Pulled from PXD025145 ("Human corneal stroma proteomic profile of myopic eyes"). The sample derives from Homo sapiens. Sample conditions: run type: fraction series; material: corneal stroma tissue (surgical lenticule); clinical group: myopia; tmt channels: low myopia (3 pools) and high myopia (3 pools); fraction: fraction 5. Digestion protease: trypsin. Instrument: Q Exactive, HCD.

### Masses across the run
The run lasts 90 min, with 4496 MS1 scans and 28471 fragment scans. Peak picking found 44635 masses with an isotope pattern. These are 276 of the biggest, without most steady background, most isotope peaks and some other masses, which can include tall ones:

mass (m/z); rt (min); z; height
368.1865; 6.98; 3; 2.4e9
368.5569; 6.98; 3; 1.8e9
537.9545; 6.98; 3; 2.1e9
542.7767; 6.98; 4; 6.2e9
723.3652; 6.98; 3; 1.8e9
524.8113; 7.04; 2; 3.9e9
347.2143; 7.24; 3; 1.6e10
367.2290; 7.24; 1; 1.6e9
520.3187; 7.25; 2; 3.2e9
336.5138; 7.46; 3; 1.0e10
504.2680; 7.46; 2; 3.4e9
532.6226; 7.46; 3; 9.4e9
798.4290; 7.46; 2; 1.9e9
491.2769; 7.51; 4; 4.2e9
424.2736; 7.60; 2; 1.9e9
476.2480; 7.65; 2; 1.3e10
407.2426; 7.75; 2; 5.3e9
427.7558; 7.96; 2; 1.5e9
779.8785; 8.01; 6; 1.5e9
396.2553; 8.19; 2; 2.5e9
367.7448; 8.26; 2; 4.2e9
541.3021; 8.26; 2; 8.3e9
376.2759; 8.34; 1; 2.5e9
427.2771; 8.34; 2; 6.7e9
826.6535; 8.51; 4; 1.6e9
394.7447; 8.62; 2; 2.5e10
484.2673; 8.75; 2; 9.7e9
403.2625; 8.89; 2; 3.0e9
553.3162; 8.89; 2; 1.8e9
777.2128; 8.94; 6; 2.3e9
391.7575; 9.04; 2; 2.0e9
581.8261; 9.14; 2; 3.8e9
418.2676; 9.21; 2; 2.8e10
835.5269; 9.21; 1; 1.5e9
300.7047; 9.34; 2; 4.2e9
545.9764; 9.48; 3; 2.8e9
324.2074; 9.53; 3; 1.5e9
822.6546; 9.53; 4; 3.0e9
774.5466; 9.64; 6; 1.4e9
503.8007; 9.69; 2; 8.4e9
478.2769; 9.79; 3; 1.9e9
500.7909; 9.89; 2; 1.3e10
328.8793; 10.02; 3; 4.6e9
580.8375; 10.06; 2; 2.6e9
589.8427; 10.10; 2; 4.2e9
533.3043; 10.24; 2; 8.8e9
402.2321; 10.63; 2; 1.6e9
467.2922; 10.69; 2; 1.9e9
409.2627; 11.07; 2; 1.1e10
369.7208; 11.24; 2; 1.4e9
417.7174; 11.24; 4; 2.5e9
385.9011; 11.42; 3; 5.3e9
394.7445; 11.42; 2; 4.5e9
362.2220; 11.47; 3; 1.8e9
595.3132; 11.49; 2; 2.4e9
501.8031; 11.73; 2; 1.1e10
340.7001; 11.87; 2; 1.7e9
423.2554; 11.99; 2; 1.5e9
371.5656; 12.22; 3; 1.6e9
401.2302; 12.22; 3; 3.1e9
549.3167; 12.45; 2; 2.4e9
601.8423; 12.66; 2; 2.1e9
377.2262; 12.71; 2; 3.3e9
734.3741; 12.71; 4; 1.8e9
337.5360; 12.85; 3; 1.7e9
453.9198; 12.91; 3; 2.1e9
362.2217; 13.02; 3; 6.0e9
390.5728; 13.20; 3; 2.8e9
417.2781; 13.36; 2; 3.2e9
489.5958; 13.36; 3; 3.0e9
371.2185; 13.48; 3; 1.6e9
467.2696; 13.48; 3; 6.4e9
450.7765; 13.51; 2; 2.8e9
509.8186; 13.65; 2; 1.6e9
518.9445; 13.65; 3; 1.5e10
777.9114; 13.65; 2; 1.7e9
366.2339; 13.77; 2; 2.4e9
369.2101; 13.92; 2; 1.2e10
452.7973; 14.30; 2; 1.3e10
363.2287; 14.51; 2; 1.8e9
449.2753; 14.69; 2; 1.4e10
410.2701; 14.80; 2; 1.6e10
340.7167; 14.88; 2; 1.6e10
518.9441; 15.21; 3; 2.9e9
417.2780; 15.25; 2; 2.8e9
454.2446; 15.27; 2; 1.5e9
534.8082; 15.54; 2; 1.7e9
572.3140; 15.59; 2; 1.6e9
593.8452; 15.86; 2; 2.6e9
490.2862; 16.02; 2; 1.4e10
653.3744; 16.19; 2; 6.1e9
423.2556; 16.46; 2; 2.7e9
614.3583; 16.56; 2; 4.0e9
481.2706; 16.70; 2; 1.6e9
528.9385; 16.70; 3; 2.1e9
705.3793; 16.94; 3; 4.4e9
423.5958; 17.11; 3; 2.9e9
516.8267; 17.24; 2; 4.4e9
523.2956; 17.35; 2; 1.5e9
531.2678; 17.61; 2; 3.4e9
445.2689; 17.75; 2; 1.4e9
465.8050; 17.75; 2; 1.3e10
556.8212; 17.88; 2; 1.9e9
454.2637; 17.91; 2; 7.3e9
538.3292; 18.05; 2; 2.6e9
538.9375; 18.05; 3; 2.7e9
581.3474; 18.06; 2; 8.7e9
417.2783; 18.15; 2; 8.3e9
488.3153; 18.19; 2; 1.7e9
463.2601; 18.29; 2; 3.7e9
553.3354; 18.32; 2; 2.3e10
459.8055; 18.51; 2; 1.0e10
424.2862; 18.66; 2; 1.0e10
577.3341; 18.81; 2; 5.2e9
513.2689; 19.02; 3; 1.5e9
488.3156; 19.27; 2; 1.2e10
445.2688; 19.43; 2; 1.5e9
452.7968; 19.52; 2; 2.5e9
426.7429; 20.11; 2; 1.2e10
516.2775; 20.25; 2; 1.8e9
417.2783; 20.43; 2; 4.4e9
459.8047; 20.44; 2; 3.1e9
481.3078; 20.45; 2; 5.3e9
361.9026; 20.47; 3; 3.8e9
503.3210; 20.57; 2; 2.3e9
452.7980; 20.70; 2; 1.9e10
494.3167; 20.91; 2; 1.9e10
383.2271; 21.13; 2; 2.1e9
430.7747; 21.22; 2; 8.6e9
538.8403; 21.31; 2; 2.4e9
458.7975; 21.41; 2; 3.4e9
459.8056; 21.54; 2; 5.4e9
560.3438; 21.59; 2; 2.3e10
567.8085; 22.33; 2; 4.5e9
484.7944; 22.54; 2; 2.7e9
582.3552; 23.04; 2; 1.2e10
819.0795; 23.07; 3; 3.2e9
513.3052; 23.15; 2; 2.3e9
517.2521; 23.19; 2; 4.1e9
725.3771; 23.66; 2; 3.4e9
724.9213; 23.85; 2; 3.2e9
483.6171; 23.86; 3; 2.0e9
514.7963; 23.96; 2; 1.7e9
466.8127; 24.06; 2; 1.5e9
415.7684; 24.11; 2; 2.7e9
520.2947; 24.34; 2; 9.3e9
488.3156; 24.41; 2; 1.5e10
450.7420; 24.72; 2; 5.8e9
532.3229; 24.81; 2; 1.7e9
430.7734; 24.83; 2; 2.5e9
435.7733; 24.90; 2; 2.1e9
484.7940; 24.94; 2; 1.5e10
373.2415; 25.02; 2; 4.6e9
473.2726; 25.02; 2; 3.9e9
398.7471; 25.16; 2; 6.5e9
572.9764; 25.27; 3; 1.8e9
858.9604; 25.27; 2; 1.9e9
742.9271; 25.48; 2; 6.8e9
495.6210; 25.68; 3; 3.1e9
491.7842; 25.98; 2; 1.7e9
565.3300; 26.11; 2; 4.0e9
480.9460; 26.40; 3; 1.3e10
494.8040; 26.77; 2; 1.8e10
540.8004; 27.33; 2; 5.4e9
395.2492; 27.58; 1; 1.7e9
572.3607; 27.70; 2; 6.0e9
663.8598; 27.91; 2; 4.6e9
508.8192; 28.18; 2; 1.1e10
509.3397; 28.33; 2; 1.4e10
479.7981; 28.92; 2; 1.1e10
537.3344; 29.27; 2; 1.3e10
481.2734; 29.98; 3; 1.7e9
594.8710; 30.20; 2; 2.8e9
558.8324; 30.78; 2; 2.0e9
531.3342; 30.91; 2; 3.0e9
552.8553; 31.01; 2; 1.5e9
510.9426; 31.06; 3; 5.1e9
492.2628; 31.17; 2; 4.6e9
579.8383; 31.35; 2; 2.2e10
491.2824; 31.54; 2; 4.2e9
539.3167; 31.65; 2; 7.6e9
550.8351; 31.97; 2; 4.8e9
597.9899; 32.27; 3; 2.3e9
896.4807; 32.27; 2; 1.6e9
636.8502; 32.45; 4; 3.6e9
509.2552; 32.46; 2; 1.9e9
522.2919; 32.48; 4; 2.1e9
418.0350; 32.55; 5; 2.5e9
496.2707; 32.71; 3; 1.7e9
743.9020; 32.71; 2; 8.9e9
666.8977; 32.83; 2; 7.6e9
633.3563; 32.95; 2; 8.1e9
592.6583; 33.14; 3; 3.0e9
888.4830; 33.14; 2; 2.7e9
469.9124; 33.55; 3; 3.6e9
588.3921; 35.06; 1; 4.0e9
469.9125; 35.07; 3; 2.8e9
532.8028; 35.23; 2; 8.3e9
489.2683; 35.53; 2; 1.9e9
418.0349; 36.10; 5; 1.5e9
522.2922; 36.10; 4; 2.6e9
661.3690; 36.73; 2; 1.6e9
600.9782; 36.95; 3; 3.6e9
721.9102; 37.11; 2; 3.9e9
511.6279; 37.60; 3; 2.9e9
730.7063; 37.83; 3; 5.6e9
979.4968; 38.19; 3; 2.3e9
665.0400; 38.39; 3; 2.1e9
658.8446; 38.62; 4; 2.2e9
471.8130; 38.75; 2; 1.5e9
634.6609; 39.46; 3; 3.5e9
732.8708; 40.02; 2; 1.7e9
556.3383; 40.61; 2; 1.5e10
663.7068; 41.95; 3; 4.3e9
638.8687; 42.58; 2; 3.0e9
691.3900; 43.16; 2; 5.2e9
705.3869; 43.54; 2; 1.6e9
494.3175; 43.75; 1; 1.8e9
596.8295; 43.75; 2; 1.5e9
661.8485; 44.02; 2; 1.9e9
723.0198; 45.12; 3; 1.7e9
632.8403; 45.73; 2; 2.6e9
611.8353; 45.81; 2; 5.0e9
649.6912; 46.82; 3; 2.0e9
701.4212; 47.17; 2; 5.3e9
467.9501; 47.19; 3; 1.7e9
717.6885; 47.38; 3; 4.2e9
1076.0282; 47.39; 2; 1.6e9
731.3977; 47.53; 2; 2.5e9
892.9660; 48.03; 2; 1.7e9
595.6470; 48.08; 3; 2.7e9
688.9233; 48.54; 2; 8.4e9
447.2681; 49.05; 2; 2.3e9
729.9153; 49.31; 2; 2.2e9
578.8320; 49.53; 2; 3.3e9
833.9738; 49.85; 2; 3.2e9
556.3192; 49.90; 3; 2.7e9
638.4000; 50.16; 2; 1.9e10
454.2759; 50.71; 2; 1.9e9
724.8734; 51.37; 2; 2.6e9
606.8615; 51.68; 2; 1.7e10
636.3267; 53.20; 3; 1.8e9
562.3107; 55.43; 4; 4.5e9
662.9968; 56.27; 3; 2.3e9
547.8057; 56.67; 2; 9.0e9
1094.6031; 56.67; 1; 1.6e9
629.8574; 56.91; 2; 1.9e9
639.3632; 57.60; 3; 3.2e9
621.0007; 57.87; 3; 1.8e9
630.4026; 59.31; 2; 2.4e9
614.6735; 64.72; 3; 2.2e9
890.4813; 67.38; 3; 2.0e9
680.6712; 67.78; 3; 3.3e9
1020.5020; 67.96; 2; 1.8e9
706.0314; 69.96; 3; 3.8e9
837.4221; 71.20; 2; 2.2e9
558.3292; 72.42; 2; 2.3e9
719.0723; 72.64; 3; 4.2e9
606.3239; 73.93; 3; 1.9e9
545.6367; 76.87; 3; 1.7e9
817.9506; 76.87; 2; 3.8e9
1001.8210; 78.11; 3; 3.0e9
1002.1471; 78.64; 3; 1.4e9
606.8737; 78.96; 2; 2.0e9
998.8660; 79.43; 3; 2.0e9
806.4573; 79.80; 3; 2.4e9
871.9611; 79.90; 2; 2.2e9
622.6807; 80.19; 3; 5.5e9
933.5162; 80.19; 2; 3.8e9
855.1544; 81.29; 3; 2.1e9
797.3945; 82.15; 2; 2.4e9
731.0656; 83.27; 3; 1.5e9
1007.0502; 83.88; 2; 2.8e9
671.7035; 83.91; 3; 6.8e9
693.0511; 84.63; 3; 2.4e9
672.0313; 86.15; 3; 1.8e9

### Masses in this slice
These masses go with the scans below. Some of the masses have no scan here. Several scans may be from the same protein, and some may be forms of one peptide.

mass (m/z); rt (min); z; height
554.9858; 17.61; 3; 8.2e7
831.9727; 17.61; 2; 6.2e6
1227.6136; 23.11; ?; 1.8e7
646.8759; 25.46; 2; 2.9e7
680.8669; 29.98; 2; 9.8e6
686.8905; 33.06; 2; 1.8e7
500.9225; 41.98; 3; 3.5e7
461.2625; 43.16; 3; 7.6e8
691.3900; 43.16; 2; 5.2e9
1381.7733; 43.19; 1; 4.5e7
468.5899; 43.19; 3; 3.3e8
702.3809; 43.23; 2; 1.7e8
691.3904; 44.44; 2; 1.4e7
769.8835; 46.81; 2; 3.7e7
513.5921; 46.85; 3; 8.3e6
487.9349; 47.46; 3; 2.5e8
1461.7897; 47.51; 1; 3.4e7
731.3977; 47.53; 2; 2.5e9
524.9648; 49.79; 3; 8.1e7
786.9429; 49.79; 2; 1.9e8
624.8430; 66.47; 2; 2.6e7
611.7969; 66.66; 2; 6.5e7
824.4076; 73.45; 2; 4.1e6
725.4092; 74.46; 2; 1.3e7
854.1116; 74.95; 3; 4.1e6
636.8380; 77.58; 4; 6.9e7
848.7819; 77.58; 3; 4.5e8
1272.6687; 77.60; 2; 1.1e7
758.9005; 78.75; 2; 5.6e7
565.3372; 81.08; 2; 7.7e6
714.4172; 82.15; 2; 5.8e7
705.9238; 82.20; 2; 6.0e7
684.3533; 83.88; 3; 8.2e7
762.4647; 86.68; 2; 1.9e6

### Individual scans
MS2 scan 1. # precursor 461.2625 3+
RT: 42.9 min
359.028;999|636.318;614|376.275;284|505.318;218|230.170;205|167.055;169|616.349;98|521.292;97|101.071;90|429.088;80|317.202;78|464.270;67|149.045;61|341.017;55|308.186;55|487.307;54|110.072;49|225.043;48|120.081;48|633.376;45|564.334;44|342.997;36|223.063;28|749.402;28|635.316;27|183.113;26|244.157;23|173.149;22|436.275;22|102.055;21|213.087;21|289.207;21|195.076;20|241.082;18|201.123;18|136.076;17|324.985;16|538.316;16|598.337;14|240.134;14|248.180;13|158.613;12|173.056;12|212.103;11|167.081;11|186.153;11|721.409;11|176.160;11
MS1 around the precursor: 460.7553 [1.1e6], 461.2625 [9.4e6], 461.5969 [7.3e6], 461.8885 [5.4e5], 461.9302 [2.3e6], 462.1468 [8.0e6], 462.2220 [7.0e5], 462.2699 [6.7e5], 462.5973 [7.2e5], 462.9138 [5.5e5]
Annotated peaks: 376.275 -> y1; 505.318 -> y2; 633.376 -> y3; 317.202 -> b1; 464.270 -> b2; 521.292 -> b3; 636.318 -> b4; 749.402 -> b5; 487.307 -> y2-H2O; 244.157 -> y2-H2O^2; 616.349 -> y3-NH3; 308.186 -> y3-H2O^2; 289.207 -> a1; 436.275 -> a2; 721.409 -> a5; 173.056 -> int(GD); 101.071 -> imm. Q; 102.055 -> imm. E; 120.081 -> imm. F; 230.170 -> whole tag
Shortlist: {"[TMT6plex]-SFGDLQEK[TMT6plex]": "firm"}
Source protein: Collagen alpha-3(VI) chain (COL6A3, P12111)

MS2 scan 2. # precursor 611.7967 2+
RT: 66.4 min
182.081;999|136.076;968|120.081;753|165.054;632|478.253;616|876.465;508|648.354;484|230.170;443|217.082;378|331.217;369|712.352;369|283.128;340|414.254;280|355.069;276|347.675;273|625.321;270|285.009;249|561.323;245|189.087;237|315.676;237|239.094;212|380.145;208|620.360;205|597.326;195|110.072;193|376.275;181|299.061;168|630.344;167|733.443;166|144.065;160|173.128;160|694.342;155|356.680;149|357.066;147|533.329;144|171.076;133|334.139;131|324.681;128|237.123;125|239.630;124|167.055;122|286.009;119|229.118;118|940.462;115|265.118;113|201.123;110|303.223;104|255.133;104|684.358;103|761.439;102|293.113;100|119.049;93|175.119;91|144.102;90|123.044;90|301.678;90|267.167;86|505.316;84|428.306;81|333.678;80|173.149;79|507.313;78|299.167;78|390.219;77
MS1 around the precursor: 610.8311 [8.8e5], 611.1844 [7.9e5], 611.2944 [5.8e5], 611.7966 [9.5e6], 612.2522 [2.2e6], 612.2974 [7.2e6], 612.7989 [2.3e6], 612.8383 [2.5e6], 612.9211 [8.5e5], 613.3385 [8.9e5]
Annotated peaks: 182.081 -> y1; 283.128 -> y2; 331.217 -> b1; 478.253 -> b2; 625.321 -> b3; 712.352 -> b4; 940.462 -> b6; 265.118 -> y2-H2O; 380.145 -> y3-H2O; 414.254 -> b2-CH4SO; 561.323 -> b3-CH4SO; 648.354 -> b4-CH4SO; 694.342 -> b4-H2O; 761.439 -> b5-CH4SO; 876.465 -> b6-CH4SO; 303.223 -> a1; 597.326 -> a3; 684.358 -> a4; 120.081 -> imm. F; 136.076 -> imm. Y; 230.170 -> whole tag
Shortlist: {"[TMT6plex]-TM[Oxidation]FSLDTY": "firm"}
Source protein: Collagen alpha-3(VI) chain (COL6A3, P12111)

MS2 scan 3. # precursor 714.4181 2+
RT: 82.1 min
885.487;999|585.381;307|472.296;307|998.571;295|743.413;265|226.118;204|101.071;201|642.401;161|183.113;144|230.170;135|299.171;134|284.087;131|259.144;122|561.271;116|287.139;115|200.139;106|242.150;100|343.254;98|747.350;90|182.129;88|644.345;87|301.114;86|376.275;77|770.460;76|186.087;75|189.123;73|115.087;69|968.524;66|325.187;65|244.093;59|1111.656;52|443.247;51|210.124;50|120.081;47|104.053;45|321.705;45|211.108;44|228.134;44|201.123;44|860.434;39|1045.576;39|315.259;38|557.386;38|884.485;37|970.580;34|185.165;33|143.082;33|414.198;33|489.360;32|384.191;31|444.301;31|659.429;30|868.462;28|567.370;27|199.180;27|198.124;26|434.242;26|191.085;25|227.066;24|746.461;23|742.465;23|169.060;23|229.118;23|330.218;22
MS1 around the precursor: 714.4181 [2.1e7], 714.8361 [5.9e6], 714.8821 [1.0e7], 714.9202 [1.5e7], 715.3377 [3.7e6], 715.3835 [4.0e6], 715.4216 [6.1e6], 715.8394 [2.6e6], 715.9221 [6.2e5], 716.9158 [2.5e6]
Annotated peaks: 189.123 -> y2; 343.254 -> b1; 472.296 -> b2; 585.381 -> b3; 642.401 -> b4; 770.460 -> b5; 885.487 -> b6; 998.571 -> b7; 1111.656 -> b8; 299.171 -> y3-H2O; 567.370 -> b3-H2O; 868.462 -> b6-NH3; 315.259 -> a1; 444.301 -> a2; 557.386 -> a3; 742.465 -> a5; 970.580 -> a7; 186.087 -> int(GQ); 200.139 -> int(QV-CO); 201.123 -> int(DL-CO); 228.134 -> int(QV); 229.118 -> int(DL); 242.150 -> int(IQ); 244.093 -> int(QD); 301.114 -> int(GQD); 414.198 -> int(IGQD); 101.071 -> imm. Q; 230.170 -> whole tag
Shortlist: {"[TMT6plex]-LEIGQDLIQVA": "firm"}
Source protein: Collagen alpha-3(VI) chain (COL6A3, P12111)

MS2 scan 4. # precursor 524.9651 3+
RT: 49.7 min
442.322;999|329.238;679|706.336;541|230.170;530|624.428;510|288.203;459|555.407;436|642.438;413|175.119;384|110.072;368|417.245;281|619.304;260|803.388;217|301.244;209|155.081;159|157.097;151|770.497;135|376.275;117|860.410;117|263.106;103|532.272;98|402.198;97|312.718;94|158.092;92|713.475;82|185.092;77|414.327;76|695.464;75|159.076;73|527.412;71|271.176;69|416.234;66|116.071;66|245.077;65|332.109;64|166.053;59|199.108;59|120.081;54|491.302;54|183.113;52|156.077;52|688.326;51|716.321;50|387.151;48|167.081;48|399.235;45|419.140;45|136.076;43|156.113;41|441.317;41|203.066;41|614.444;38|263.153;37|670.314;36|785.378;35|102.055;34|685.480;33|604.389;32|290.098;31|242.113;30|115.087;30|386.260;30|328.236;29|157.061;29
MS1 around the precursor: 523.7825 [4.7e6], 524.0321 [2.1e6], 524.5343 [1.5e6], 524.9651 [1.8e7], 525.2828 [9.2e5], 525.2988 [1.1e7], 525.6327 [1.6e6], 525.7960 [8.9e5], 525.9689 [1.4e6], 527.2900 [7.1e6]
Annotated peaks: 175.119 -> y1; 288.203 -> y2; 417.245 -> y3; 532.272 -> y4; 619.304 -> y5; 706.336 -> y6; 803.388 -> y7; 402.198 -> y7^2; 860.410 -> y8; 329.238 -> b1; 442.322 -> b2; 555.407 -> b3; 642.438 -> b4; 713.475 -> b5; 770.497 -> b6; 158.092 -> y1-NH3; 271.176 -> y2-NH3; 399.235 -> y3-H2O; 688.326 -> y6-H2O; 785.378 -> y7-H2O; 624.428 -> b4-H2O; 695.464 -> b5-H2O; 301.244 -> a1; 414.327 -> a2; 527.412 -> a3; 614.444 -> a4; 685.480 -> a5; 155.081 -> int(GP); 157.097 -> int(PS-CO); 159.076 -> int(SA); 167.081 -> int(PS-H2O); 185.092 -> int(PS); 203.066 -> int(SD); 242.113 -> int(GPS); 245.077 -> int(DE); 290.098 -> int(SSD); 332.109 -> int(SDE); 387.151 -> int(PSSD); 419.140 -> int(SSDE); 102.055 -> imm. E; 230.170 -> whole tag
Shortlist: {"[TMT6plex]-VLISAGPSSDEIR": "firm"}
Source protein: Collagen alpha-3(VI) chain (COL6A3, P12111)

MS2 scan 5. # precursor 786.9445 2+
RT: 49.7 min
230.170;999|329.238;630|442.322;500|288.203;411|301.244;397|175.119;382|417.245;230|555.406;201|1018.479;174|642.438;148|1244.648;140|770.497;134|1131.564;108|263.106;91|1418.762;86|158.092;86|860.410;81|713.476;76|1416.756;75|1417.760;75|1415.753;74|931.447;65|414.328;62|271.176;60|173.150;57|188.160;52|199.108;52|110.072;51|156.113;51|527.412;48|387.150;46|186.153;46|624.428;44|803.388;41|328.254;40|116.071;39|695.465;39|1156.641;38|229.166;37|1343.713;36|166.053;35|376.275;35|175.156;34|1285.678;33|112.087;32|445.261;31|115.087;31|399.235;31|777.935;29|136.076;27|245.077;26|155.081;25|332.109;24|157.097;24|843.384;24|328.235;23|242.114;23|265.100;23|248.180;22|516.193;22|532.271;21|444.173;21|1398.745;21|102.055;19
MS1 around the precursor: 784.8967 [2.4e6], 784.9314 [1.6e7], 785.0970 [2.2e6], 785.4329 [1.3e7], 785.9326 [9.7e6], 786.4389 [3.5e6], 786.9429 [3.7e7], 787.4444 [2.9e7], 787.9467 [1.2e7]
Same neutral mass as scan 4, in a different charge state and at about the same time. Recurring here: that scan's b5, b6, y1, y2, y3, y4, y7 and y8.
Annotated peaks: 175.119 -> y1; 288.203 -> y2; 417.245 -> y3; 532.271 -> y4; 803.388 -> y7; 860.410 -> y8; 931.447 -> y9; 1018.479 -> y10; 1131.564 -> y11; 1244.648 -> y12; 329.238 -> b1; 442.322 -> b2; 555.406 -> b3; 642.438 -> b4; 713.476 -> b5; 770.497 -> b6; 1156.641 -> b10; 1285.678 -> b11; 158.092 -> y1-NH3; 271.176 -> y2-NH3; 399.235 -> y3-H2O; 843.384 -> y8-NH3; 624.428 -> b4-H2O; 695.465 -> b5-H2O; 301.244 -> a1; 414.328 -> a2; 527.412 -> a3; 777.935 -> precursor-H2O^2; 155.081 -> int(GP); 242.114 -> int(GPS); 245.077 -> int(DE); 332.109 -> int(SDE); 387.150 -> int(PSSD); 516.193 -> int(PSSDE); 102.055 -> imm. E; 112.087 -> imm. R-NH3; 230.170 -> whole tag
Shortlist: {"[TMT6plex]-VLISAGPSSDEIR": "firm"}
Source protein: Collagen alpha-3(VI) chain (COL6A3, P12111)

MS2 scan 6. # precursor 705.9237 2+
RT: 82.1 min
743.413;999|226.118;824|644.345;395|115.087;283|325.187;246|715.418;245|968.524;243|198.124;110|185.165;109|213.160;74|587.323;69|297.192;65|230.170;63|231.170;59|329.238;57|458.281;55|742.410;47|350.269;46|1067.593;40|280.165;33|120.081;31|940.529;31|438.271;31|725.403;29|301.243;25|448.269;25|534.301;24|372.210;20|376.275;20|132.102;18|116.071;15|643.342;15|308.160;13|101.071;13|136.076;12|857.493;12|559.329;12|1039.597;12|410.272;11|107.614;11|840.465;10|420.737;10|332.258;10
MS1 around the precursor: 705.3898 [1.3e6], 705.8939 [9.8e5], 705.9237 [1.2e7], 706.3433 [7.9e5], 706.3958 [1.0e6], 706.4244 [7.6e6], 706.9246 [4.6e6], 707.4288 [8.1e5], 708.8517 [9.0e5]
Annotated peaks: 132.102 -> y1; 231.170 -> y2; 329.238 -> b1; 458.281 -> b2; 587.323 -> b3; 644.345 -> b4; 743.413 -> b5; 840.465 -> b6; 968.524 -> b7; 1067.593 -> b8; 213.160 -> y2-H2O; 725.403 -> b5-H2O; 301.243 -> a1; 559.329 -> a3; 715.418 -> a5; 940.529 -> a7; 1039.597 -> a8; 198.124 -> int(PQ-CO); 226.118 -> int(PQ); 325.187 -> int(VPQ); 438.271 -> int(PQVL); 101.071 -> imm. Q; 230.170 -> whole tag
Shortlist: {"[TMT6plex]-VEEGVPQVLVL": "firm"}
Source protein: Collagen alpha-3(VI) chain (COL6A3, P12111)

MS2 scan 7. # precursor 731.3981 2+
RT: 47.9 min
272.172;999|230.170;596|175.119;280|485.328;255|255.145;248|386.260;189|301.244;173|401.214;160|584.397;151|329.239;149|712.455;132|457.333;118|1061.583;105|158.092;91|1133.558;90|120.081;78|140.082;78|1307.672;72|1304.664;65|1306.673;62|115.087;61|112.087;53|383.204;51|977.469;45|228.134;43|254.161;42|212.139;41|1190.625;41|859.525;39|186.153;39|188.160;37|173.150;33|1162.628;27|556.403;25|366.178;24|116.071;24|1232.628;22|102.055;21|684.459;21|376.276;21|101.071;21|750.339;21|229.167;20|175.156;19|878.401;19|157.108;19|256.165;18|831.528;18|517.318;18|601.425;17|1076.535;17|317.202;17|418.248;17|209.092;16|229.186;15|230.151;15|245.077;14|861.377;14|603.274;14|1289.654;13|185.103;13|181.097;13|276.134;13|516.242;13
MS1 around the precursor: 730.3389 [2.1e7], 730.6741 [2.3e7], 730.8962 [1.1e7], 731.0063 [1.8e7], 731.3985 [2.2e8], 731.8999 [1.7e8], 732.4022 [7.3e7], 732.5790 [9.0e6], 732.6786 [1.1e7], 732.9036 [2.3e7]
Annotated peaks: 175.119 -> y1; 272.172 -> y2; 401.214 -> y3; 516.242 -> y4; 603.274 -> y5; 750.339 -> y6; 878.401 -> y7; 977.469 -> y8; 1076.535 -> y9; 1133.558 -> y10; 329.239 -> b1; 386.260 -> b2; 485.328 -> b3; 584.397 -> b4; 712.455 -> b5; 859.525 -> b6; 1061.583 -> b8; 1190.625 -> b9; 157.108 -> y1-H2O; 158.092 -> y1-NH3; 254.161 -> y2-H2O; 255.145 -> y2-NH3; 383.204 -> y3-H2O; 861.377 -> y7-NH3; 301.244 -> a1; 457.333 -> a3; 556.403 -> a4; 684.459 -> a5; 831.528 -> a6; 1162.628 -> a9; 228.134 -> int(VQ); 245.077 -> int(DE); 256.165 -> int(GVV); 276.134 -> int(QF); 101.071 -> imm. Q; 102.055 -> imm. E; 112.087 -> imm. R-NH3; 120.081 -> imm. F; 230.170 -> whole tag
Shortlist: {"[TMT6plex]-VGVVQFSDEPR": "firm"}
Source protein: Collagen alpha-3(VI) chain (COL6A3, P12111)

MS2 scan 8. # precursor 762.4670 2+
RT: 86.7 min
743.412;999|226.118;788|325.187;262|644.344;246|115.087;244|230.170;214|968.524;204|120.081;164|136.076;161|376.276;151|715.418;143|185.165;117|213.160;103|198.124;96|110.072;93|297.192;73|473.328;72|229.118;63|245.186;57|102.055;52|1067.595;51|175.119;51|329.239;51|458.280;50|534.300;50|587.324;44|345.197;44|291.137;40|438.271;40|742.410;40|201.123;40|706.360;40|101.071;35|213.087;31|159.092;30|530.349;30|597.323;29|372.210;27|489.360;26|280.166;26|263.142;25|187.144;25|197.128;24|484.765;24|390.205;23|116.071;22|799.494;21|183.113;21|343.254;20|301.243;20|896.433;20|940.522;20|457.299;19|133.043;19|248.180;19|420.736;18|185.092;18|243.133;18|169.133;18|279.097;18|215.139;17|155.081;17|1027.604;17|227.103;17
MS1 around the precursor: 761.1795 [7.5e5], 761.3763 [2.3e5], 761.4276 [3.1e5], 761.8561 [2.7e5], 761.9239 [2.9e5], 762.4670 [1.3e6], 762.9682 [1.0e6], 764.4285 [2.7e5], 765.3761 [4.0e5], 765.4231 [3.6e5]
Compared with scan 6, the neutral mass is about 113.09 Da heavier. The peaks in common include scan 6's b1, b2, b3, b4, b5, b7 and b8. Shifted by that mass: scan 6's y1 to 245.186 (y2 here).
Annotated peaks: 245.186 -> y2; 329.239 -> b1; 458.280 -> b2; 587.324 -> b3; 644.344 -> b4; 743.412 -> b5; 968.524 -> b7; 1067.595 -> b8; 301.243 -> a1; 715.418 -> a5; 325.187 -> int(VPQ); 438.271 -> int(PQVL); 101.071 -> imm. Q; 102.055 -> imm. E; 230.170 -> whole tag
Shortlist: {"[TMT6plex]-VEEGVPQVLVLI": "firm"}
Source protein: Collagen alpha-3(VI) chain (COL6A3, P12111)

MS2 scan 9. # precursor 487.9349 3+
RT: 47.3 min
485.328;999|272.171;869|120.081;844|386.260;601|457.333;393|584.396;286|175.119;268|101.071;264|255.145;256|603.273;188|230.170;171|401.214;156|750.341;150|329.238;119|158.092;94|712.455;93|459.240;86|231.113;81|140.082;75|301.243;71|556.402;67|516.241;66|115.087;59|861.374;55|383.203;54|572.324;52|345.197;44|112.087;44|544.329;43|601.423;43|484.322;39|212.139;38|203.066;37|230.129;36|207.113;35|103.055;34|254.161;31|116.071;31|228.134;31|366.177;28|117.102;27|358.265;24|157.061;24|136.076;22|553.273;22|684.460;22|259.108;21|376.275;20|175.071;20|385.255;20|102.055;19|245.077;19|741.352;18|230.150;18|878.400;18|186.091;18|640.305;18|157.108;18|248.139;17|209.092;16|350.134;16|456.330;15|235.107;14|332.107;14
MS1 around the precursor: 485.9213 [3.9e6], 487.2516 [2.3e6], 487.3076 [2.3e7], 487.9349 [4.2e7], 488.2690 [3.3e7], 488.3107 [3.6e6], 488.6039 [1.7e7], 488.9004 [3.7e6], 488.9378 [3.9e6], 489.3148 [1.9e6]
Same neutral mass as scan 7, in a different charge state. The peaks in common include scan 7's b5, y1, y2, y3, y4, y5, y6 and y7.
Annotated peaks: 175.119 -> y1; 272.171 -> y2; 401.214 -> y3; 516.241 -> y4; 603.273 -> y5; 750.341 -> y6; 878.400 -> y7; 329.238 -> b1; 386.260 -> b2; 485.328 -> b3; 584.396 -> b4; 712.455 -> b5; 157.108 -> y1-H2O; 158.092 -> y1-NH3; 254.161 -> y2-H2O; 255.145 -> y2-NH3; 383.203 -> y3-H2O; 861.374 -> y7-NH3; 301.243 -> a1; 358.265 -> a2; 457.333 -> a3; 556.402 -> a4; 684.460 -> a5; 175.071 -> int(SD-CO); 203.066 -> int(SD); 207.113 -> int(FS-CO); 228.134 -> int(VQ); 235.107 -> int(FS); 245.077 -> int(DE); 332.107 -> int(SDE); 350.134 -> int(FSD); 101.071 -> imm. Q; 102.055 -> imm. E; 112.087 -> imm. R-NH3; 120.081 -> imm. F; 230.170 -> whole tag
Shortlist: {"[TMT6plex]-VGVVQFSDEPR": "firm"}
Source protein: Collagen alpha-3(VI) chain (COL6A3, P12111)

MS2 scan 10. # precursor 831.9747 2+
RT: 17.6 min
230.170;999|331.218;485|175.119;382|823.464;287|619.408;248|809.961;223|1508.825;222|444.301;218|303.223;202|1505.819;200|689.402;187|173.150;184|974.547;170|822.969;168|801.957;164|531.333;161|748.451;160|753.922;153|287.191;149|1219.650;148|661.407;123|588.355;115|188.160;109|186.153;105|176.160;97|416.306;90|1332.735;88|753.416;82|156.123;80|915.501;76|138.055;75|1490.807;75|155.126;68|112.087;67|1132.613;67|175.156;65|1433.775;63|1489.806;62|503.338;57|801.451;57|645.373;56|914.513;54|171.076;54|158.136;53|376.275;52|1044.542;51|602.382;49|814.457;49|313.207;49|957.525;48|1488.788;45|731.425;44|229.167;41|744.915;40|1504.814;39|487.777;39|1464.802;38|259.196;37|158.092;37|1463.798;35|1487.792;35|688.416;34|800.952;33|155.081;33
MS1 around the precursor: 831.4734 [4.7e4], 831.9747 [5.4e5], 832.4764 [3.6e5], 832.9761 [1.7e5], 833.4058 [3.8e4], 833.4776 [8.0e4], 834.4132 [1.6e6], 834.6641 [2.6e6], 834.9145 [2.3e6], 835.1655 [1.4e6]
Annotated peaks: 175.119 -> y1; 619.408 -> y3; 748.451 -> y4; 974.547 -> y6; 487.777 -> y6^2; 1132.613 -> y8; 1219.650 -> y9; 1332.735 -> y10; 331.218 -> b1; 444.301 -> b2; 531.333 -> b3; 588.355 -> b4; 689.402 -> b5; 915.501 -> b7; 1044.542 -> b8; 744.915 -> b10^2; 158.092 -> y1-NH3; 602.382 -> y3-NH3; 731.425 -> y4-NH3; 957.525 -> y6-NH3; 303.223 -> a1; 416.306 -> a2; 503.338 -> a3; 661.407 -> a5; 822.969 -> precursor-H2O^2; 823.464 -> precursor-NH3^2; 112.087 -> imm. R-NH3; 230.170 -> whole tag
Shortlist: {"[TMT6plex]-TLSGTPEESK[TMT6plex]R": "firm"}
Source protein: a variant or close relative of Collagen alpha-3(VI) chain (COL6A3, P12111)

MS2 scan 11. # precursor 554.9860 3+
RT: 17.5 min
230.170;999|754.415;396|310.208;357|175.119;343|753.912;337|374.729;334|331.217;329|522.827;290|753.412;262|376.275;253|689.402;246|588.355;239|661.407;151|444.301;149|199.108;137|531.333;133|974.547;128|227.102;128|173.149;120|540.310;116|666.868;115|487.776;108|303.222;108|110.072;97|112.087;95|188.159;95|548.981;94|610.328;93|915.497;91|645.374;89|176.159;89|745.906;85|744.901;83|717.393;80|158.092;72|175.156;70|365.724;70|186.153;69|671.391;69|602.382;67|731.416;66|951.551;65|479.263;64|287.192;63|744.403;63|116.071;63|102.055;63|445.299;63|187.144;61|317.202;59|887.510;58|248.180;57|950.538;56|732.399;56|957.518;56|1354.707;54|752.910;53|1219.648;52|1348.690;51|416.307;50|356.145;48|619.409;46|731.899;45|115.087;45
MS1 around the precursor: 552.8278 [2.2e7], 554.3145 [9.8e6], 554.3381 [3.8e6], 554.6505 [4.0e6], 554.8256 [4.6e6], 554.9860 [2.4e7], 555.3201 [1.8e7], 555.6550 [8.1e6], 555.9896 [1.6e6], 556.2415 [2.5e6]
Same neutral mass as scan 10, in a different charge state and at about the same time. Shared peaks include that scan's b4, b5, b7, y1, y3, y6, y6^2 and y9.
Annotated peaks: 175.119 -> y1; 619.409 -> y3; 310.208 -> y3^2; 374.729 -> y4^2; 974.547 -> y6; 487.776 -> y6^2; 1219.648 -> y9; 610.328 -> y9^2; 666.868 -> y10^2; 331.217 -> b1; 444.301 -> b2; 531.333 -> b3; 588.355 -> b4; 689.402 -> b5; 915.497 -> b7; 158.092 -> y1-NH3; 602.382 -> y3-NH3; 365.724 -> y4-H2O^2; 957.518 -> y6-NH3; 479.263 -> y6-NH3^2; 671.391 -> b5-H2O; 303.222 -> a1; 416.307 -> a2; 661.407 -> a5; 548.981 -> precursor-H2O^3; 199.108 -> int(TP); 227.102 -> int(PE); 356.145 -> int(PEE); 445.299 -> int(SK[TMT6plex]); 102.055 -> imm. E; 112.087 -> imm. R-NH3; 230.170 -> whole tag
Shortlist: {"[TMT6plex]-TLSGTPEESK[TMT6plex]R": "firm"}
Source protein: a variant or close relative of Collagen alpha-3(VI) chain (COL6A3, P12111)

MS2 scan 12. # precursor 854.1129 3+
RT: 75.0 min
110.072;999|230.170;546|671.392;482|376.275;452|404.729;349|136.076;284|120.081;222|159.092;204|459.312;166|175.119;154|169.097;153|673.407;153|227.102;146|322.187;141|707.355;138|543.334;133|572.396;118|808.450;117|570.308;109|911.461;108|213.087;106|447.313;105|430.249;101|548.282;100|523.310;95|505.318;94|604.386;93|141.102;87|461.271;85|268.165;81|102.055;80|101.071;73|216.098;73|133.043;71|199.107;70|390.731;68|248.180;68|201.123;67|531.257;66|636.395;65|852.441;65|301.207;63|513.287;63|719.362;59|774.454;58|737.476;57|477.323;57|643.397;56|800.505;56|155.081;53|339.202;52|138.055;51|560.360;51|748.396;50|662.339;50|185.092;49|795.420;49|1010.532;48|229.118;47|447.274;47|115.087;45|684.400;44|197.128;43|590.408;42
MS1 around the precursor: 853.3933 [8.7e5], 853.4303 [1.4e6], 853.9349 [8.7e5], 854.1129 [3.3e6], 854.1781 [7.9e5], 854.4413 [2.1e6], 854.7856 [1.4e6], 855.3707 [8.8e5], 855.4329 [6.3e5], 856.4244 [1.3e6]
Annotated peaks: -
Shortlist: unknown

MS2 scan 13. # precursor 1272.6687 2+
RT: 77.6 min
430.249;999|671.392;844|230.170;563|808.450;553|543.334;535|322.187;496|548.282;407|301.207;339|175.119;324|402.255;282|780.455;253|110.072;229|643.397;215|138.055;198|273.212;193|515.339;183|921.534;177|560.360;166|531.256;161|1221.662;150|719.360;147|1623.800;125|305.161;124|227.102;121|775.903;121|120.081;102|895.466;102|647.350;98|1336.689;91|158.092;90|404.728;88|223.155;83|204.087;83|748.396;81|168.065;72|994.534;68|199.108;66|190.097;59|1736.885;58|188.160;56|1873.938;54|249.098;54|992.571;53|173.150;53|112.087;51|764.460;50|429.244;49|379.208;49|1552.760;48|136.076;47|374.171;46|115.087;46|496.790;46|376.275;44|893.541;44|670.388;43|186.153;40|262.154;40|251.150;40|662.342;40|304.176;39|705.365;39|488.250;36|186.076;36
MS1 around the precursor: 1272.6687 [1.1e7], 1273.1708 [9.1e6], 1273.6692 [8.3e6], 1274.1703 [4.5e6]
Annotated peaks: 175.119 -> y1; 322.187 -> y2; 548.282 -> y4; 647.350 -> y5; 748.396 -> y6; 895.466 -> y7; 994.534 -> y8; 1221.662 -> y10; 1336.689 -> y11; 1552.760 -> y13; 1623.800 -> y14; 1736.885 -> y15; 1873.938 -> y16; 301.207 -> b1; 430.249 -> b2; 543.334 -> b3; 671.392 -> b4; 808.450 -> b5; 921.534 -> b6; 992.571 -> b7; 662.342 -> b10^2; 719.360 -> b11^2; 775.903 -> b12^2; 158.092 -> y1-NH3; 304.176 -> y2-H2O; 305.161 -> y2-NH3; 531.256 -> y4-NH3; 273.212 -> a1; 402.255 -> a2; 515.339 -> a3; 643.397 -> a4; 780.455 -> a5; 893.541 -> a6; 199.108 -> int(PE-CO); 223.155 -> int(HI-CO); 227.102 -> int(PE); 251.150 -> int(HI); 374.171 -> int(PEF); 379.208 -> int(LQH); 110.072 -> imm. H; 112.087 -> imm. R-NH3; 120.081 -> imm. F; 230.170 -> whole tag
Shortlist: {"[TMT6plex]-AELQHIATDDNLVFTVPEFR": "firm"}
Source protein: Collagen alpha-3(VI) chain (COL6A3, P12111)

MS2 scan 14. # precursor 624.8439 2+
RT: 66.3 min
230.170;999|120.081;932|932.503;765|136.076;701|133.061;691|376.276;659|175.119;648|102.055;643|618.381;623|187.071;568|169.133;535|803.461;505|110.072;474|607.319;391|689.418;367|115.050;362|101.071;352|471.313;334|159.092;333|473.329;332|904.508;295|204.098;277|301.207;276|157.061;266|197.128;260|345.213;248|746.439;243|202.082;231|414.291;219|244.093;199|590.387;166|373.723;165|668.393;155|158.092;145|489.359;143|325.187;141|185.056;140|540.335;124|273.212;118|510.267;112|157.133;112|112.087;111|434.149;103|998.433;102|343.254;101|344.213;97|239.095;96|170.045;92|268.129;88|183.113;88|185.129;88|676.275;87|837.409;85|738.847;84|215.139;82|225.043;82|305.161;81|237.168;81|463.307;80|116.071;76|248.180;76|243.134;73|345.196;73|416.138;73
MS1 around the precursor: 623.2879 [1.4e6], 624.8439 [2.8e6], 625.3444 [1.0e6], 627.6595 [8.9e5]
Annotated peaks: 133.061 -> y1; 204.098 -> y2; 301.207 -> b1; 414.291 -> b2; 471.313 -> b3; 618.381 -> b4; 689.418 -> b5; 746.439 -> b6; 803.461 -> b7; 932.503 -> b8; 115.050 -> y1-H2O; 187.071 -> y2-NH3; 273.212 -> a1; 590.387 -> a4; 904.508 -> a8; 244.093 -> int(GGE); 102.055 -> imm. E; 120.081 -> imm. F; 230.170 -> whole tag
Shortlist: {"[TMT6plex]-ALGFAGGELAN": "firm"}
Source protein: Collagen alpha-3(VI) chain (COL6A3, P12111)

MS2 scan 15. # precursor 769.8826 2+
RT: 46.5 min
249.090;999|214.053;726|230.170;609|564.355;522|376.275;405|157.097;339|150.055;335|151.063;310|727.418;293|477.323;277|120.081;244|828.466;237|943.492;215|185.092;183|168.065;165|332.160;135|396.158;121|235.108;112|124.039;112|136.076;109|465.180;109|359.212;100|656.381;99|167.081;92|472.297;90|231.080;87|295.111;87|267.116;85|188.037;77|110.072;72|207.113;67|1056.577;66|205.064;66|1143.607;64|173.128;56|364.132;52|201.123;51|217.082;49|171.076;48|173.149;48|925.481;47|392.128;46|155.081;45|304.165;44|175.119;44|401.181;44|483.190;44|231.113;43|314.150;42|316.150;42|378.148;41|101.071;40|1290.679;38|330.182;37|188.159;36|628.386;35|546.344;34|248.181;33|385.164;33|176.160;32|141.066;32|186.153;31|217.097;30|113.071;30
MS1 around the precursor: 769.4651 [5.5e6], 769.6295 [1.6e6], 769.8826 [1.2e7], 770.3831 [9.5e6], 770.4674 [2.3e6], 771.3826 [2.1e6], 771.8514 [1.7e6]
Annotated peaks: 376.275 -> y1; 477.323 -> y2; 564.355 -> y3; 727.418 -> y4; 828.466 -> y5; 943.492 -> y6; 1056.577 -> y7; 1143.607 -> y8; 1290.679 -> y9; 249.090 -> b2; 396.158 -> b3; 483.190 -> b4; 546.344 -> y3-H2O; 925.481 -> y6-H2O; 185.092 -> b2-CH4SO; 231.080 -> b2-H2O; 332.160 -> b3-CH4SO; 378.148 -> b3-H2O; 465.180 -> b4-H2O; 173.128 -> int(SL-CO); 201.123 -> int(SL); 207.113 -> int(FS-CO); 217.082 -> int(DT); 217.097 -> int(FS-H2O); 235.108 -> int(FS); 267.116 -> int(M[Oxidation]F-CO); 295.111 -> int(M[Oxidation]F); 316.150 -> int(SLD); 120.081 -> imm. F; 136.076 -> imm. Y; 230.170 -> whole tag
Shortlist: {"TM[Oxidation]FSLDTYSTK[TMT6plex]": "firm"}
Source protein: Collagen alpha-3(VI) chain (COL6A3, P12111)

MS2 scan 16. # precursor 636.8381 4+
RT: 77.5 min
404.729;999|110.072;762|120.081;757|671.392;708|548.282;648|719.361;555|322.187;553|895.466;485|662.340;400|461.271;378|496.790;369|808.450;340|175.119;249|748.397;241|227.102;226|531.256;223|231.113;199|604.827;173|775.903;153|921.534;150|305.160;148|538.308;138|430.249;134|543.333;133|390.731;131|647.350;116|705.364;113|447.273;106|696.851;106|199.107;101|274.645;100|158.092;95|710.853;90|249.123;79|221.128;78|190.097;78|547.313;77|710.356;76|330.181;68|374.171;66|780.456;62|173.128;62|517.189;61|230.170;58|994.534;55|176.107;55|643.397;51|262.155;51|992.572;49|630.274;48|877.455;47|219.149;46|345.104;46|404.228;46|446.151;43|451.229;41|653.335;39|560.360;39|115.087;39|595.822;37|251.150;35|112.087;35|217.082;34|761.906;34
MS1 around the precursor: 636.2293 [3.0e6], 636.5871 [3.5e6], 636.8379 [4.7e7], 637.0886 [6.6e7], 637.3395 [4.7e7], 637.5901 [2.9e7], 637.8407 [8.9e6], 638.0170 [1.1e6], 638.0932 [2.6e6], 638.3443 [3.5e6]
The same neutral mass as scan 13, at another charge and at about the same time. Shared peaks include scan 13's b12^2, y1, y2, y4, y5, y6, y7 and y8.
Annotated peaks: 175.119 -> y1; 322.187 -> y2; 451.229 -> y3; 548.282 -> y4; 274.645 -> y4^2; 647.350 -> y5; 748.397 -> y6; 895.466 -> y7; 994.534 -> y8; 430.249 -> b2; 543.333 -> b3; 671.392 -> b4; 808.450 -> b5; 404.729 -> b5^2; 921.534 -> b6; 461.271 -> b6^2; 992.572 -> b7; 496.790 -> b7^2; 547.313 -> b8^2; 604.827 -> b9^2; 662.340 -> b10^2; 719.361 -> b11^2; 775.903 -> b12^2; 158.092 -> y1-NH3; 305.160 -> y2-NH3; 531.256 -> y4-NH3; 877.455 -> y7-H2O; 538.308 -> b8-H2O^2; 595.822 -> b9-H2O^2; 653.335 -> b10-H2O^2; 710.356 -> b11-H2O^2; 710.853 -> b11-NH3^2; 643.397 -> a4; 780.456 -> a5; 199.107 -> int(PE-CO); 217.082 -> int(TD); 221.128 -> int(FT-CO); 227.102 -> int(PE); 231.113 -> int(FT-H2O); 249.123 -> int(FT); 251.150 -> int(HI); 345.104 -> int(DDN); 374.171 -> int(PEF); 446.151 -> int(TDDN); 110.072 -> imm. H; 112.087 -> imm. R-NH3; 120.081 -> imm. F; 230.170 -> whole tag
Shortlist: {"[TMT6plex]-AELQHIATDDNLVFTVPEFR": "firm"}
Source protein: Collagen alpha-3(VI) chain (COL6A3, P12111)

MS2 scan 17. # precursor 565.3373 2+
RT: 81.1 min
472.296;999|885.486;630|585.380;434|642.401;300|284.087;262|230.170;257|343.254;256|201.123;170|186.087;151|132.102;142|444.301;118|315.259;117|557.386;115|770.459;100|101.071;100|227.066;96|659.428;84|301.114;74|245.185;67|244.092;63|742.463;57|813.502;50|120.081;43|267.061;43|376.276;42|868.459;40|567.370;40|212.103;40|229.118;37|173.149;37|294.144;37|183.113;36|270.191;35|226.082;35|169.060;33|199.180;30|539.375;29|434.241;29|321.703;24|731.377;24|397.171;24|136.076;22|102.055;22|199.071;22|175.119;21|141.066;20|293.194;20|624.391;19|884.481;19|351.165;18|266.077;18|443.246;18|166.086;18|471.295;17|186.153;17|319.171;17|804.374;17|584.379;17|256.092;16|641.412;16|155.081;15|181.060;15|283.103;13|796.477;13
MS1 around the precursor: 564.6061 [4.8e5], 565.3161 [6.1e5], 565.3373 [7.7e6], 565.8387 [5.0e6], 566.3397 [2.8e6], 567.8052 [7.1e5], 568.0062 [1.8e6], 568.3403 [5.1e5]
Relative to scan 3, this peptide measures about 298.16 Da lighter. Recurring here: scan 3's b1, b2, b3, b4, b5 and b6.
Annotated peaks: 132.102 -> y1; 245.185 -> y2; 343.254 -> b1; 472.296 -> b2; 585.380 -> b3; 642.401 -> b4; 770.459 -> b5; 885.486 -> b6; 567.370 -> b3-H2O; 624.391 -> b4-H2O; 868.459 -> b6-NH3; 315.259 -> a1; 444.301 -> a2; 557.386 -> a3; 742.463 -> a5; 186.087 -> int(GQ); 201.123 -> int(DL-CO); 229.118 -> int(DL); 244.092 -> int(QD); 301.114 -> int(GQD); 101.071 -> imm. Q; 102.055 -> imm. E; 230.170 -> whole tag
Shortlist: {"[TMT6plex]-LEIGQDLI": "firm"}
Source protein: Collagen alpha-3(VI) chain (COL6A3, P12111) (or a close relative)

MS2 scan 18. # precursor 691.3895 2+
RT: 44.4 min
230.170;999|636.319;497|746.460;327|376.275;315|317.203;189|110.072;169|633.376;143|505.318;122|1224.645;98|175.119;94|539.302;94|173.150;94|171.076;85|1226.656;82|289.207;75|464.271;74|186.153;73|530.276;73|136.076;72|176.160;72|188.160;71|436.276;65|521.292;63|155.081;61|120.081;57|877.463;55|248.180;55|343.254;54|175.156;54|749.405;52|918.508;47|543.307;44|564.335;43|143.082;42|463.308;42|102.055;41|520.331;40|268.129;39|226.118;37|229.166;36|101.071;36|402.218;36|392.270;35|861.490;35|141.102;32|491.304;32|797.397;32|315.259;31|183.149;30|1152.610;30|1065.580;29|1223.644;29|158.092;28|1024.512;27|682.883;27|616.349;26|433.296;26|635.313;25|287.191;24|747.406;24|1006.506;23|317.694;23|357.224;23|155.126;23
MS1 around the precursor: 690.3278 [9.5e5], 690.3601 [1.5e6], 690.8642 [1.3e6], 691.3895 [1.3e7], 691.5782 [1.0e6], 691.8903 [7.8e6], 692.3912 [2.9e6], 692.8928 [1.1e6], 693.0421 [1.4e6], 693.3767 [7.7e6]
The same neutral mass as scan 1, in a different charge state. Shared peaks include scan 1's b1, b2, b3, b4, b5, y1, y2 and y3.
Annotated peaks: 376.275 -> y1; 505.318 -> y2; 633.376 -> y3; 746.460 -> y4; 861.490 -> y5; 918.508 -> y6; 1065.580 -> y7; 317.203 -> b1; 464.271 -> b2; 521.292 -> b3; 636.319 -> b4; 749.405 -> b5; 877.463 -> b6; 1006.506 -> b7; 616.349 -> y3-NH3; 289.207 -> a1; 436.276 -> a2; 682.883 -> precursor-NH3^2; 101.071 -> imm. Q; 102.055 -> imm. E; 120.081 -> imm. F; 230.170 -> whole tag
Shortlist: {"[TMT6plex]-SFGDLQEK[TMT6plex]": "firm"}
Source protein: Collagen alpha-3(VI) chain (COL6A3, P12111)

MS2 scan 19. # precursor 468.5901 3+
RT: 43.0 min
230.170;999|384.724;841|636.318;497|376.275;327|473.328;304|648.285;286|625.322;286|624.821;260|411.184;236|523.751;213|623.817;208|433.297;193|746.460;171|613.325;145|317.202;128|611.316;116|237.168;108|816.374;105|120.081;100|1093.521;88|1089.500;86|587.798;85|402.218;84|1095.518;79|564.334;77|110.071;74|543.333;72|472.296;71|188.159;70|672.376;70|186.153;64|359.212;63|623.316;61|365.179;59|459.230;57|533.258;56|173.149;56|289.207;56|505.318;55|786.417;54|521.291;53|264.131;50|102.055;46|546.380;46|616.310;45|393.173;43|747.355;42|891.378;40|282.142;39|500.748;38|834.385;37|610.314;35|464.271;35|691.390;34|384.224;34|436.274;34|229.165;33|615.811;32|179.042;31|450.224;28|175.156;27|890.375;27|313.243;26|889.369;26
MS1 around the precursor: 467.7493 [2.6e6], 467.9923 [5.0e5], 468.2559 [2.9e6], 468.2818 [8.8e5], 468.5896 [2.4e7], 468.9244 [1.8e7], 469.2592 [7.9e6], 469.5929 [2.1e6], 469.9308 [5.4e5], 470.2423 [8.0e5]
Compared with scan 1, the neutral mass is about 21.98 Da heavier. The peaks in common include scan 1's b1, b2, b3, b4 and y1.
Annotated peaks: 376.275 -> y1; 384.724 -> y4^2; 317.202 -> b1; 464.271 -> b2; 521.291 -> b3; 636.318 -> b4; 289.207 -> a1; 436.274 -> a2; 393.173 -> int(LQE[Cation:Na]); 120.081 -> imm. F; 230.170 -> whole tag
Shortlist: {"[TMT6plex]-SFGDLQEK[TMT6plex] and a sodium ion in place of a proton (+21.982 Da), position not fixed by the fragments": "good"}
Source protein: Collagen alpha-3(VI) chain (COL6A3, P12111)

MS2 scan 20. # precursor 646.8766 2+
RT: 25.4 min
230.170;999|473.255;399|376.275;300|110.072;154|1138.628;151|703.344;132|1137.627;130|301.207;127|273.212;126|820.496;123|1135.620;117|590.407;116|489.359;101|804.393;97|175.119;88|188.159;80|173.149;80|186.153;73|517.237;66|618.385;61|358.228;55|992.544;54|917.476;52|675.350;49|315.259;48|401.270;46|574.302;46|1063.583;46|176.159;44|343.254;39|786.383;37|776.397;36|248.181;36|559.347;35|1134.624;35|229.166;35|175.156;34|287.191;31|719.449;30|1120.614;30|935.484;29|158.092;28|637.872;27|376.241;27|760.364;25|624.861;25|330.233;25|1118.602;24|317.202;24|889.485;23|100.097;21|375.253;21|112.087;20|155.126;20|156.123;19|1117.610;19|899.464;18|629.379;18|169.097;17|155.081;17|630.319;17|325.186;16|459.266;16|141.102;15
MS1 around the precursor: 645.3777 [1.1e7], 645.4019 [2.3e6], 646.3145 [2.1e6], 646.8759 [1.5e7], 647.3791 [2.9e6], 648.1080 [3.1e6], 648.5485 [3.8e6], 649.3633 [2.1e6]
Annotated peaks: 376.275 -> y1; 489.359 -> y2; 590.407 -> y3; 719.449 -> y4; 820.496 -> y5; 992.544 -> y7; 301.207 -> b1; 358.228 -> b2; 473.255 -> b3; 574.302 -> b4; 703.344 -> b5; 804.393 -> b6; 917.476 -> b7; 786.383 -> b6-H2O; 899.464 -> b7-H2O; 273.212 -> a1; 330.233 -> a2; 675.350 -> a5; 776.397 -> a6; 889.485 -> a7; 637.872 -> precursor-H2O^2; 230.170 -> whole tag
Shortlist: {"[TMT6plex]-AGDTETLK[TMT6plex]": "firm"}
Source protein: Collagen alpha-3(VI) chain (COL6A3, P12111)

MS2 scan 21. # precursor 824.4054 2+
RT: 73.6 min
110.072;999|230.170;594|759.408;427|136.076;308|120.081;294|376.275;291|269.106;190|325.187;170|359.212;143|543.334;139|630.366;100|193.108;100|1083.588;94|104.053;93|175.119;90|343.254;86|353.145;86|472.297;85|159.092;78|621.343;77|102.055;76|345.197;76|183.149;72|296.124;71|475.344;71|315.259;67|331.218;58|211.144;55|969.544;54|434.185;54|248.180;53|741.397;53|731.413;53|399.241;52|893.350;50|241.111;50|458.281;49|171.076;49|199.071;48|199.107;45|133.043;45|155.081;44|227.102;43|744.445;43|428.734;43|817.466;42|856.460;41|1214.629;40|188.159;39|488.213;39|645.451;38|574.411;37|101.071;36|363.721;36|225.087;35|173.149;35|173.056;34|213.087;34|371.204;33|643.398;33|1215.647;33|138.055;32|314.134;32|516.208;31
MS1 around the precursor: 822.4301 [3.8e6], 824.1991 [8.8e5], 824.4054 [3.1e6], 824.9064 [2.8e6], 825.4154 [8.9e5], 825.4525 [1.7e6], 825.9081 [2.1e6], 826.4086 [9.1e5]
Annotated peaks: 434.185 -> y3; 359.212 -> b1; 472.297 -> b2; 543.334 -> b3; 630.366 -> b4; 759.408 -> b5; 856.460 -> b6; 969.544 -> b7; 1083.588 -> b8; 1214.629 -> b9; 741.397 -> b5-H2O; 331.218 -> a1; 731.413 -> a5; 183.149 -> int(PL-CO); 199.107 -> int(EP-CO); 211.144 -> int(PL); 227.102 -> int(EP); 241.111 -> int(MH-CO); 269.106 -> int(MH); 296.124 -> int(SEP-H2O); 314.134 -> int(SEP); 325.187 -> int(PLN); 102.055 -> imm. E; 104.053 -> imm. M; 110.072 -> imm. H; 120.081 -> imm. F; 230.170 -> whole tag
Shortlist: {"[TMT6plex]-EIASEPLNMHMF": "firm"}
Source protein: Collagen alpha-3(VI) chain (COL6A3, P12111)

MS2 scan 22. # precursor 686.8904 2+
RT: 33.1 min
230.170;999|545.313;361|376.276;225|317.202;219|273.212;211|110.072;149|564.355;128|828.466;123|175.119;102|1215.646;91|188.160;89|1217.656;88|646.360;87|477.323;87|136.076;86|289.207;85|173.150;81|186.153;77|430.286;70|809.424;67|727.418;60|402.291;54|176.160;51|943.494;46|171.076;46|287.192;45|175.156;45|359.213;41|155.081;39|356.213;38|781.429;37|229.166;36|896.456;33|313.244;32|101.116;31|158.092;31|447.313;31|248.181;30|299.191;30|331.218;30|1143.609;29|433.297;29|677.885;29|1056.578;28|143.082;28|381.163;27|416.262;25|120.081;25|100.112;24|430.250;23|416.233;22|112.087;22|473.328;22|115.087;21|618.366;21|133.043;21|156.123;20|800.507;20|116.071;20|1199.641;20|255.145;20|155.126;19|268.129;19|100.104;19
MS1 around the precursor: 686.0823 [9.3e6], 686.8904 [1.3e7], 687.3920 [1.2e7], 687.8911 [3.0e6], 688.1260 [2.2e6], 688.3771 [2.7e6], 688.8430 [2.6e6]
Compared with scan 15, this peptide measures about 165.98 Da lighter. Recurring here: that scan's y1, y2, y3, y4, y5, y6 and y7. Shifted by that mass: scan 15's b4 to 317.202 (b1 here).
Annotated peaks: 376.276 -> y1; 477.323 -> y2; 564.355 -> y3; 727.418 -> y4; 828.466 -> y5; 943.494 -> y6; 1056.578 -> y7; 317.202 -> b1; 430.286 -> b2; 545.313 -> b3; 646.360 -> b4; 809.424 -> b5; 896.456 -> b6; 289.207 -> a1; 402.291 -> a2; 618.366 -> a4; 781.429 -> a5; 677.885 -> precursor-H2O^2; 136.076 -> imm. Y; 230.170 -> whole tag
Shortlist: {"[TMT6plex]-SLDTYSTK[TMT6plex]": "firm"}
Source protein: Collagen alpha-3(VI) chain (COL6A3, P12111)

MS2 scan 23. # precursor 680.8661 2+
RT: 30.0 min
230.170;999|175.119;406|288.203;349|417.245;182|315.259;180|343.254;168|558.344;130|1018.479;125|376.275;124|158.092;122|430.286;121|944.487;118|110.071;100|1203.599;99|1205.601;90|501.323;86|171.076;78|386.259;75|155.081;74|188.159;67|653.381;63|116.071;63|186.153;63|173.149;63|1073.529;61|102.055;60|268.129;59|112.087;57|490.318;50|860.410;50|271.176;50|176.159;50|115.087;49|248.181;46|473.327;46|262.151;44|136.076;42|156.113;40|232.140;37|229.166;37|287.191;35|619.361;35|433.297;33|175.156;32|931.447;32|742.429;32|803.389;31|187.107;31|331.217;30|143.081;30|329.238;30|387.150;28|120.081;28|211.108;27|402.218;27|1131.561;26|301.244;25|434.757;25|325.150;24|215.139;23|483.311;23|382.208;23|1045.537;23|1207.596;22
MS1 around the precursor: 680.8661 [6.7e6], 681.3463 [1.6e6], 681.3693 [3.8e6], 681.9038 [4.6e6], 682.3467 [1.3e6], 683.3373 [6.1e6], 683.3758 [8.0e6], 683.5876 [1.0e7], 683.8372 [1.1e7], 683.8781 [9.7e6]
Compared with scan 4, the neutral mass is about 212.16 Da lighter. Shared peaks include that scan's y1, y2, y3, y7 and y8. Moved by the same mass: that scan's b3 to 343.254 (b1 here), b4 to 430.286 (b2 here), b5 to 501.323 (b3 here), b6 to 558.344 (b4 here).
Annotated peaks: 175.119 -> y1; 288.203 -> y2; 417.245 -> y3; 803.389 -> y7; 860.410 -> y8; 931.447 -> y9; 1018.479 -> y10; 343.254 -> b1; 430.286 -> b2; 501.323 -> b3; 558.344 -> b4; 742.429 -> b6; 944.487 -> b8; 1073.529 -> b9; 158.092 -> y1-NH3; 271.176 -> y2-NH3; 483.311 -> b3-H2O; 315.259 -> a1; 473.327 -> a3; 1045.537 -> a9; 155.081 -> int(GP); 387.150 -> int(PSSD); 102.055 -> imm. E; 112.087 -> imm. R-NH3; 230.170 -> whole tag
Shortlist: {"[TMT6plex]-ISAGPSSDEIR": "firm"}
Source protein: Collagen alpha-3(VI) chain (COL6A3, P12111)

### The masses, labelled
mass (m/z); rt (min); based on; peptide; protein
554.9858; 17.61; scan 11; [TMT6plex]-TLSGTPEESK[TMT6plex]R; a variant or close relative of COL6A3
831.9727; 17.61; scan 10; [TMT6plex]-TLSGTPEESK[TMT6plex]R; a variant or close relative of COL6A3
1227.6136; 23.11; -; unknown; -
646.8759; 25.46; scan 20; [TMT6plex]-AGDTETLK[TMT6plex]; COL6A3
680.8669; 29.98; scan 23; [TMT6plex]-ISAGPSSDEIR; COL6A3
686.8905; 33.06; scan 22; [TMT6plex]-SLDTYSTK[TMT6plex]; COL6A3
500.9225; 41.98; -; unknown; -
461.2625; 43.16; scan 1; [TMT6plex]-SFGDLQEK[TMT6plex]; COL6A3
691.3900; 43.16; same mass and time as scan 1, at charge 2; [TMT6plex]-SFGDLQEK[TMT6plex]; COL6A3
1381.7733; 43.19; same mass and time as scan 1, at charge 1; [TMT6plex]-SFGDLQEK[TMT6plex]; COL6A3
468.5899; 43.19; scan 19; [TMT6plex]-SFGDLQEK[TMT6plex] with a sodium ion in place of a proton (+21.982 Da) (unlocalised); COL6A3
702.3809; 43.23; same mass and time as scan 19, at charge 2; [TMT6plex]-SFGDLQEK[TMT6plex] + a sodium ion in place of a proton (+21.982 Da) (site open); COL6A3
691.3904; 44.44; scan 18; [TMT6plex]-SFGDLQEK[TMT6plex]; COL6A3
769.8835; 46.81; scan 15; TM[Oxidation]FSLDTYSTK[TMT6plex]; COL6A3
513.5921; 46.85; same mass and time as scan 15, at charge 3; TM[Oxidation]FSLDTYSTK[TMT6plex]; COL6A3
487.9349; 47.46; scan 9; [TMT6plex]-VGVVQFSDEPR; COL6A3
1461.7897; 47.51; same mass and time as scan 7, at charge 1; [TMT6plex]-VGVVQFSDEPR; COL6A3
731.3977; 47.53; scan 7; [TMT6plex]-VGVVQFSDEPR; COL6A3
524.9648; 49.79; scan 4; [TMT6plex]-VLISAGPSSDEIR; COL6A3
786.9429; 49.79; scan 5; [TMT6plex]-VLISAGPSSDEIR; COL6A3
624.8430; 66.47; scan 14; [TMT6plex]-ALGFAGGELAN; COL6A3
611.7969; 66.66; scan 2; [TMT6plex]-TM[Oxidation]FSLDTY; COL6A3
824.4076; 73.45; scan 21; [TMT6plex]-EIASEPLNMHMF; COL6A3
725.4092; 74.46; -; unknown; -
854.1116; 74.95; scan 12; unknown; -
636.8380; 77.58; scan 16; [TMT6plex]-AELQHIATDDNLVFTVPEFR; COL6A3
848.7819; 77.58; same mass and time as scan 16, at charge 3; [TMT6plex]-AELQHIATDDNLVFTVPEFR; COL6A3
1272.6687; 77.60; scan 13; [TMT6plex]-AELQHIATDDNLVFTVPEFR; COL6A3
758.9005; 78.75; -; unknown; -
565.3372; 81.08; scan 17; [TMT6plex]-LEIGQDLI; COL6A3 (or a close relative)
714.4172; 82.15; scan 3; [TMT6plex]-LEIGQDLIQVA; COL6A3
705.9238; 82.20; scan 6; [TMT6plex]-VEEGVPQVLVL; COL6A3
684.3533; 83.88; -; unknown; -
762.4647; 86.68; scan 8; [TMT6plex]-VEEGVPQVLVLI; COL6A3

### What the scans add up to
- Scans 1, 2, 3, 4, 5, 6, 7, 8, 9, 10, 11, 13, 14, 15, 16, 17, 18, 19, 20, 21, 22 and 23: 16 peptides of Collagen alpha-3(VI) chain (COL6A3, P12111) or of its close relatives.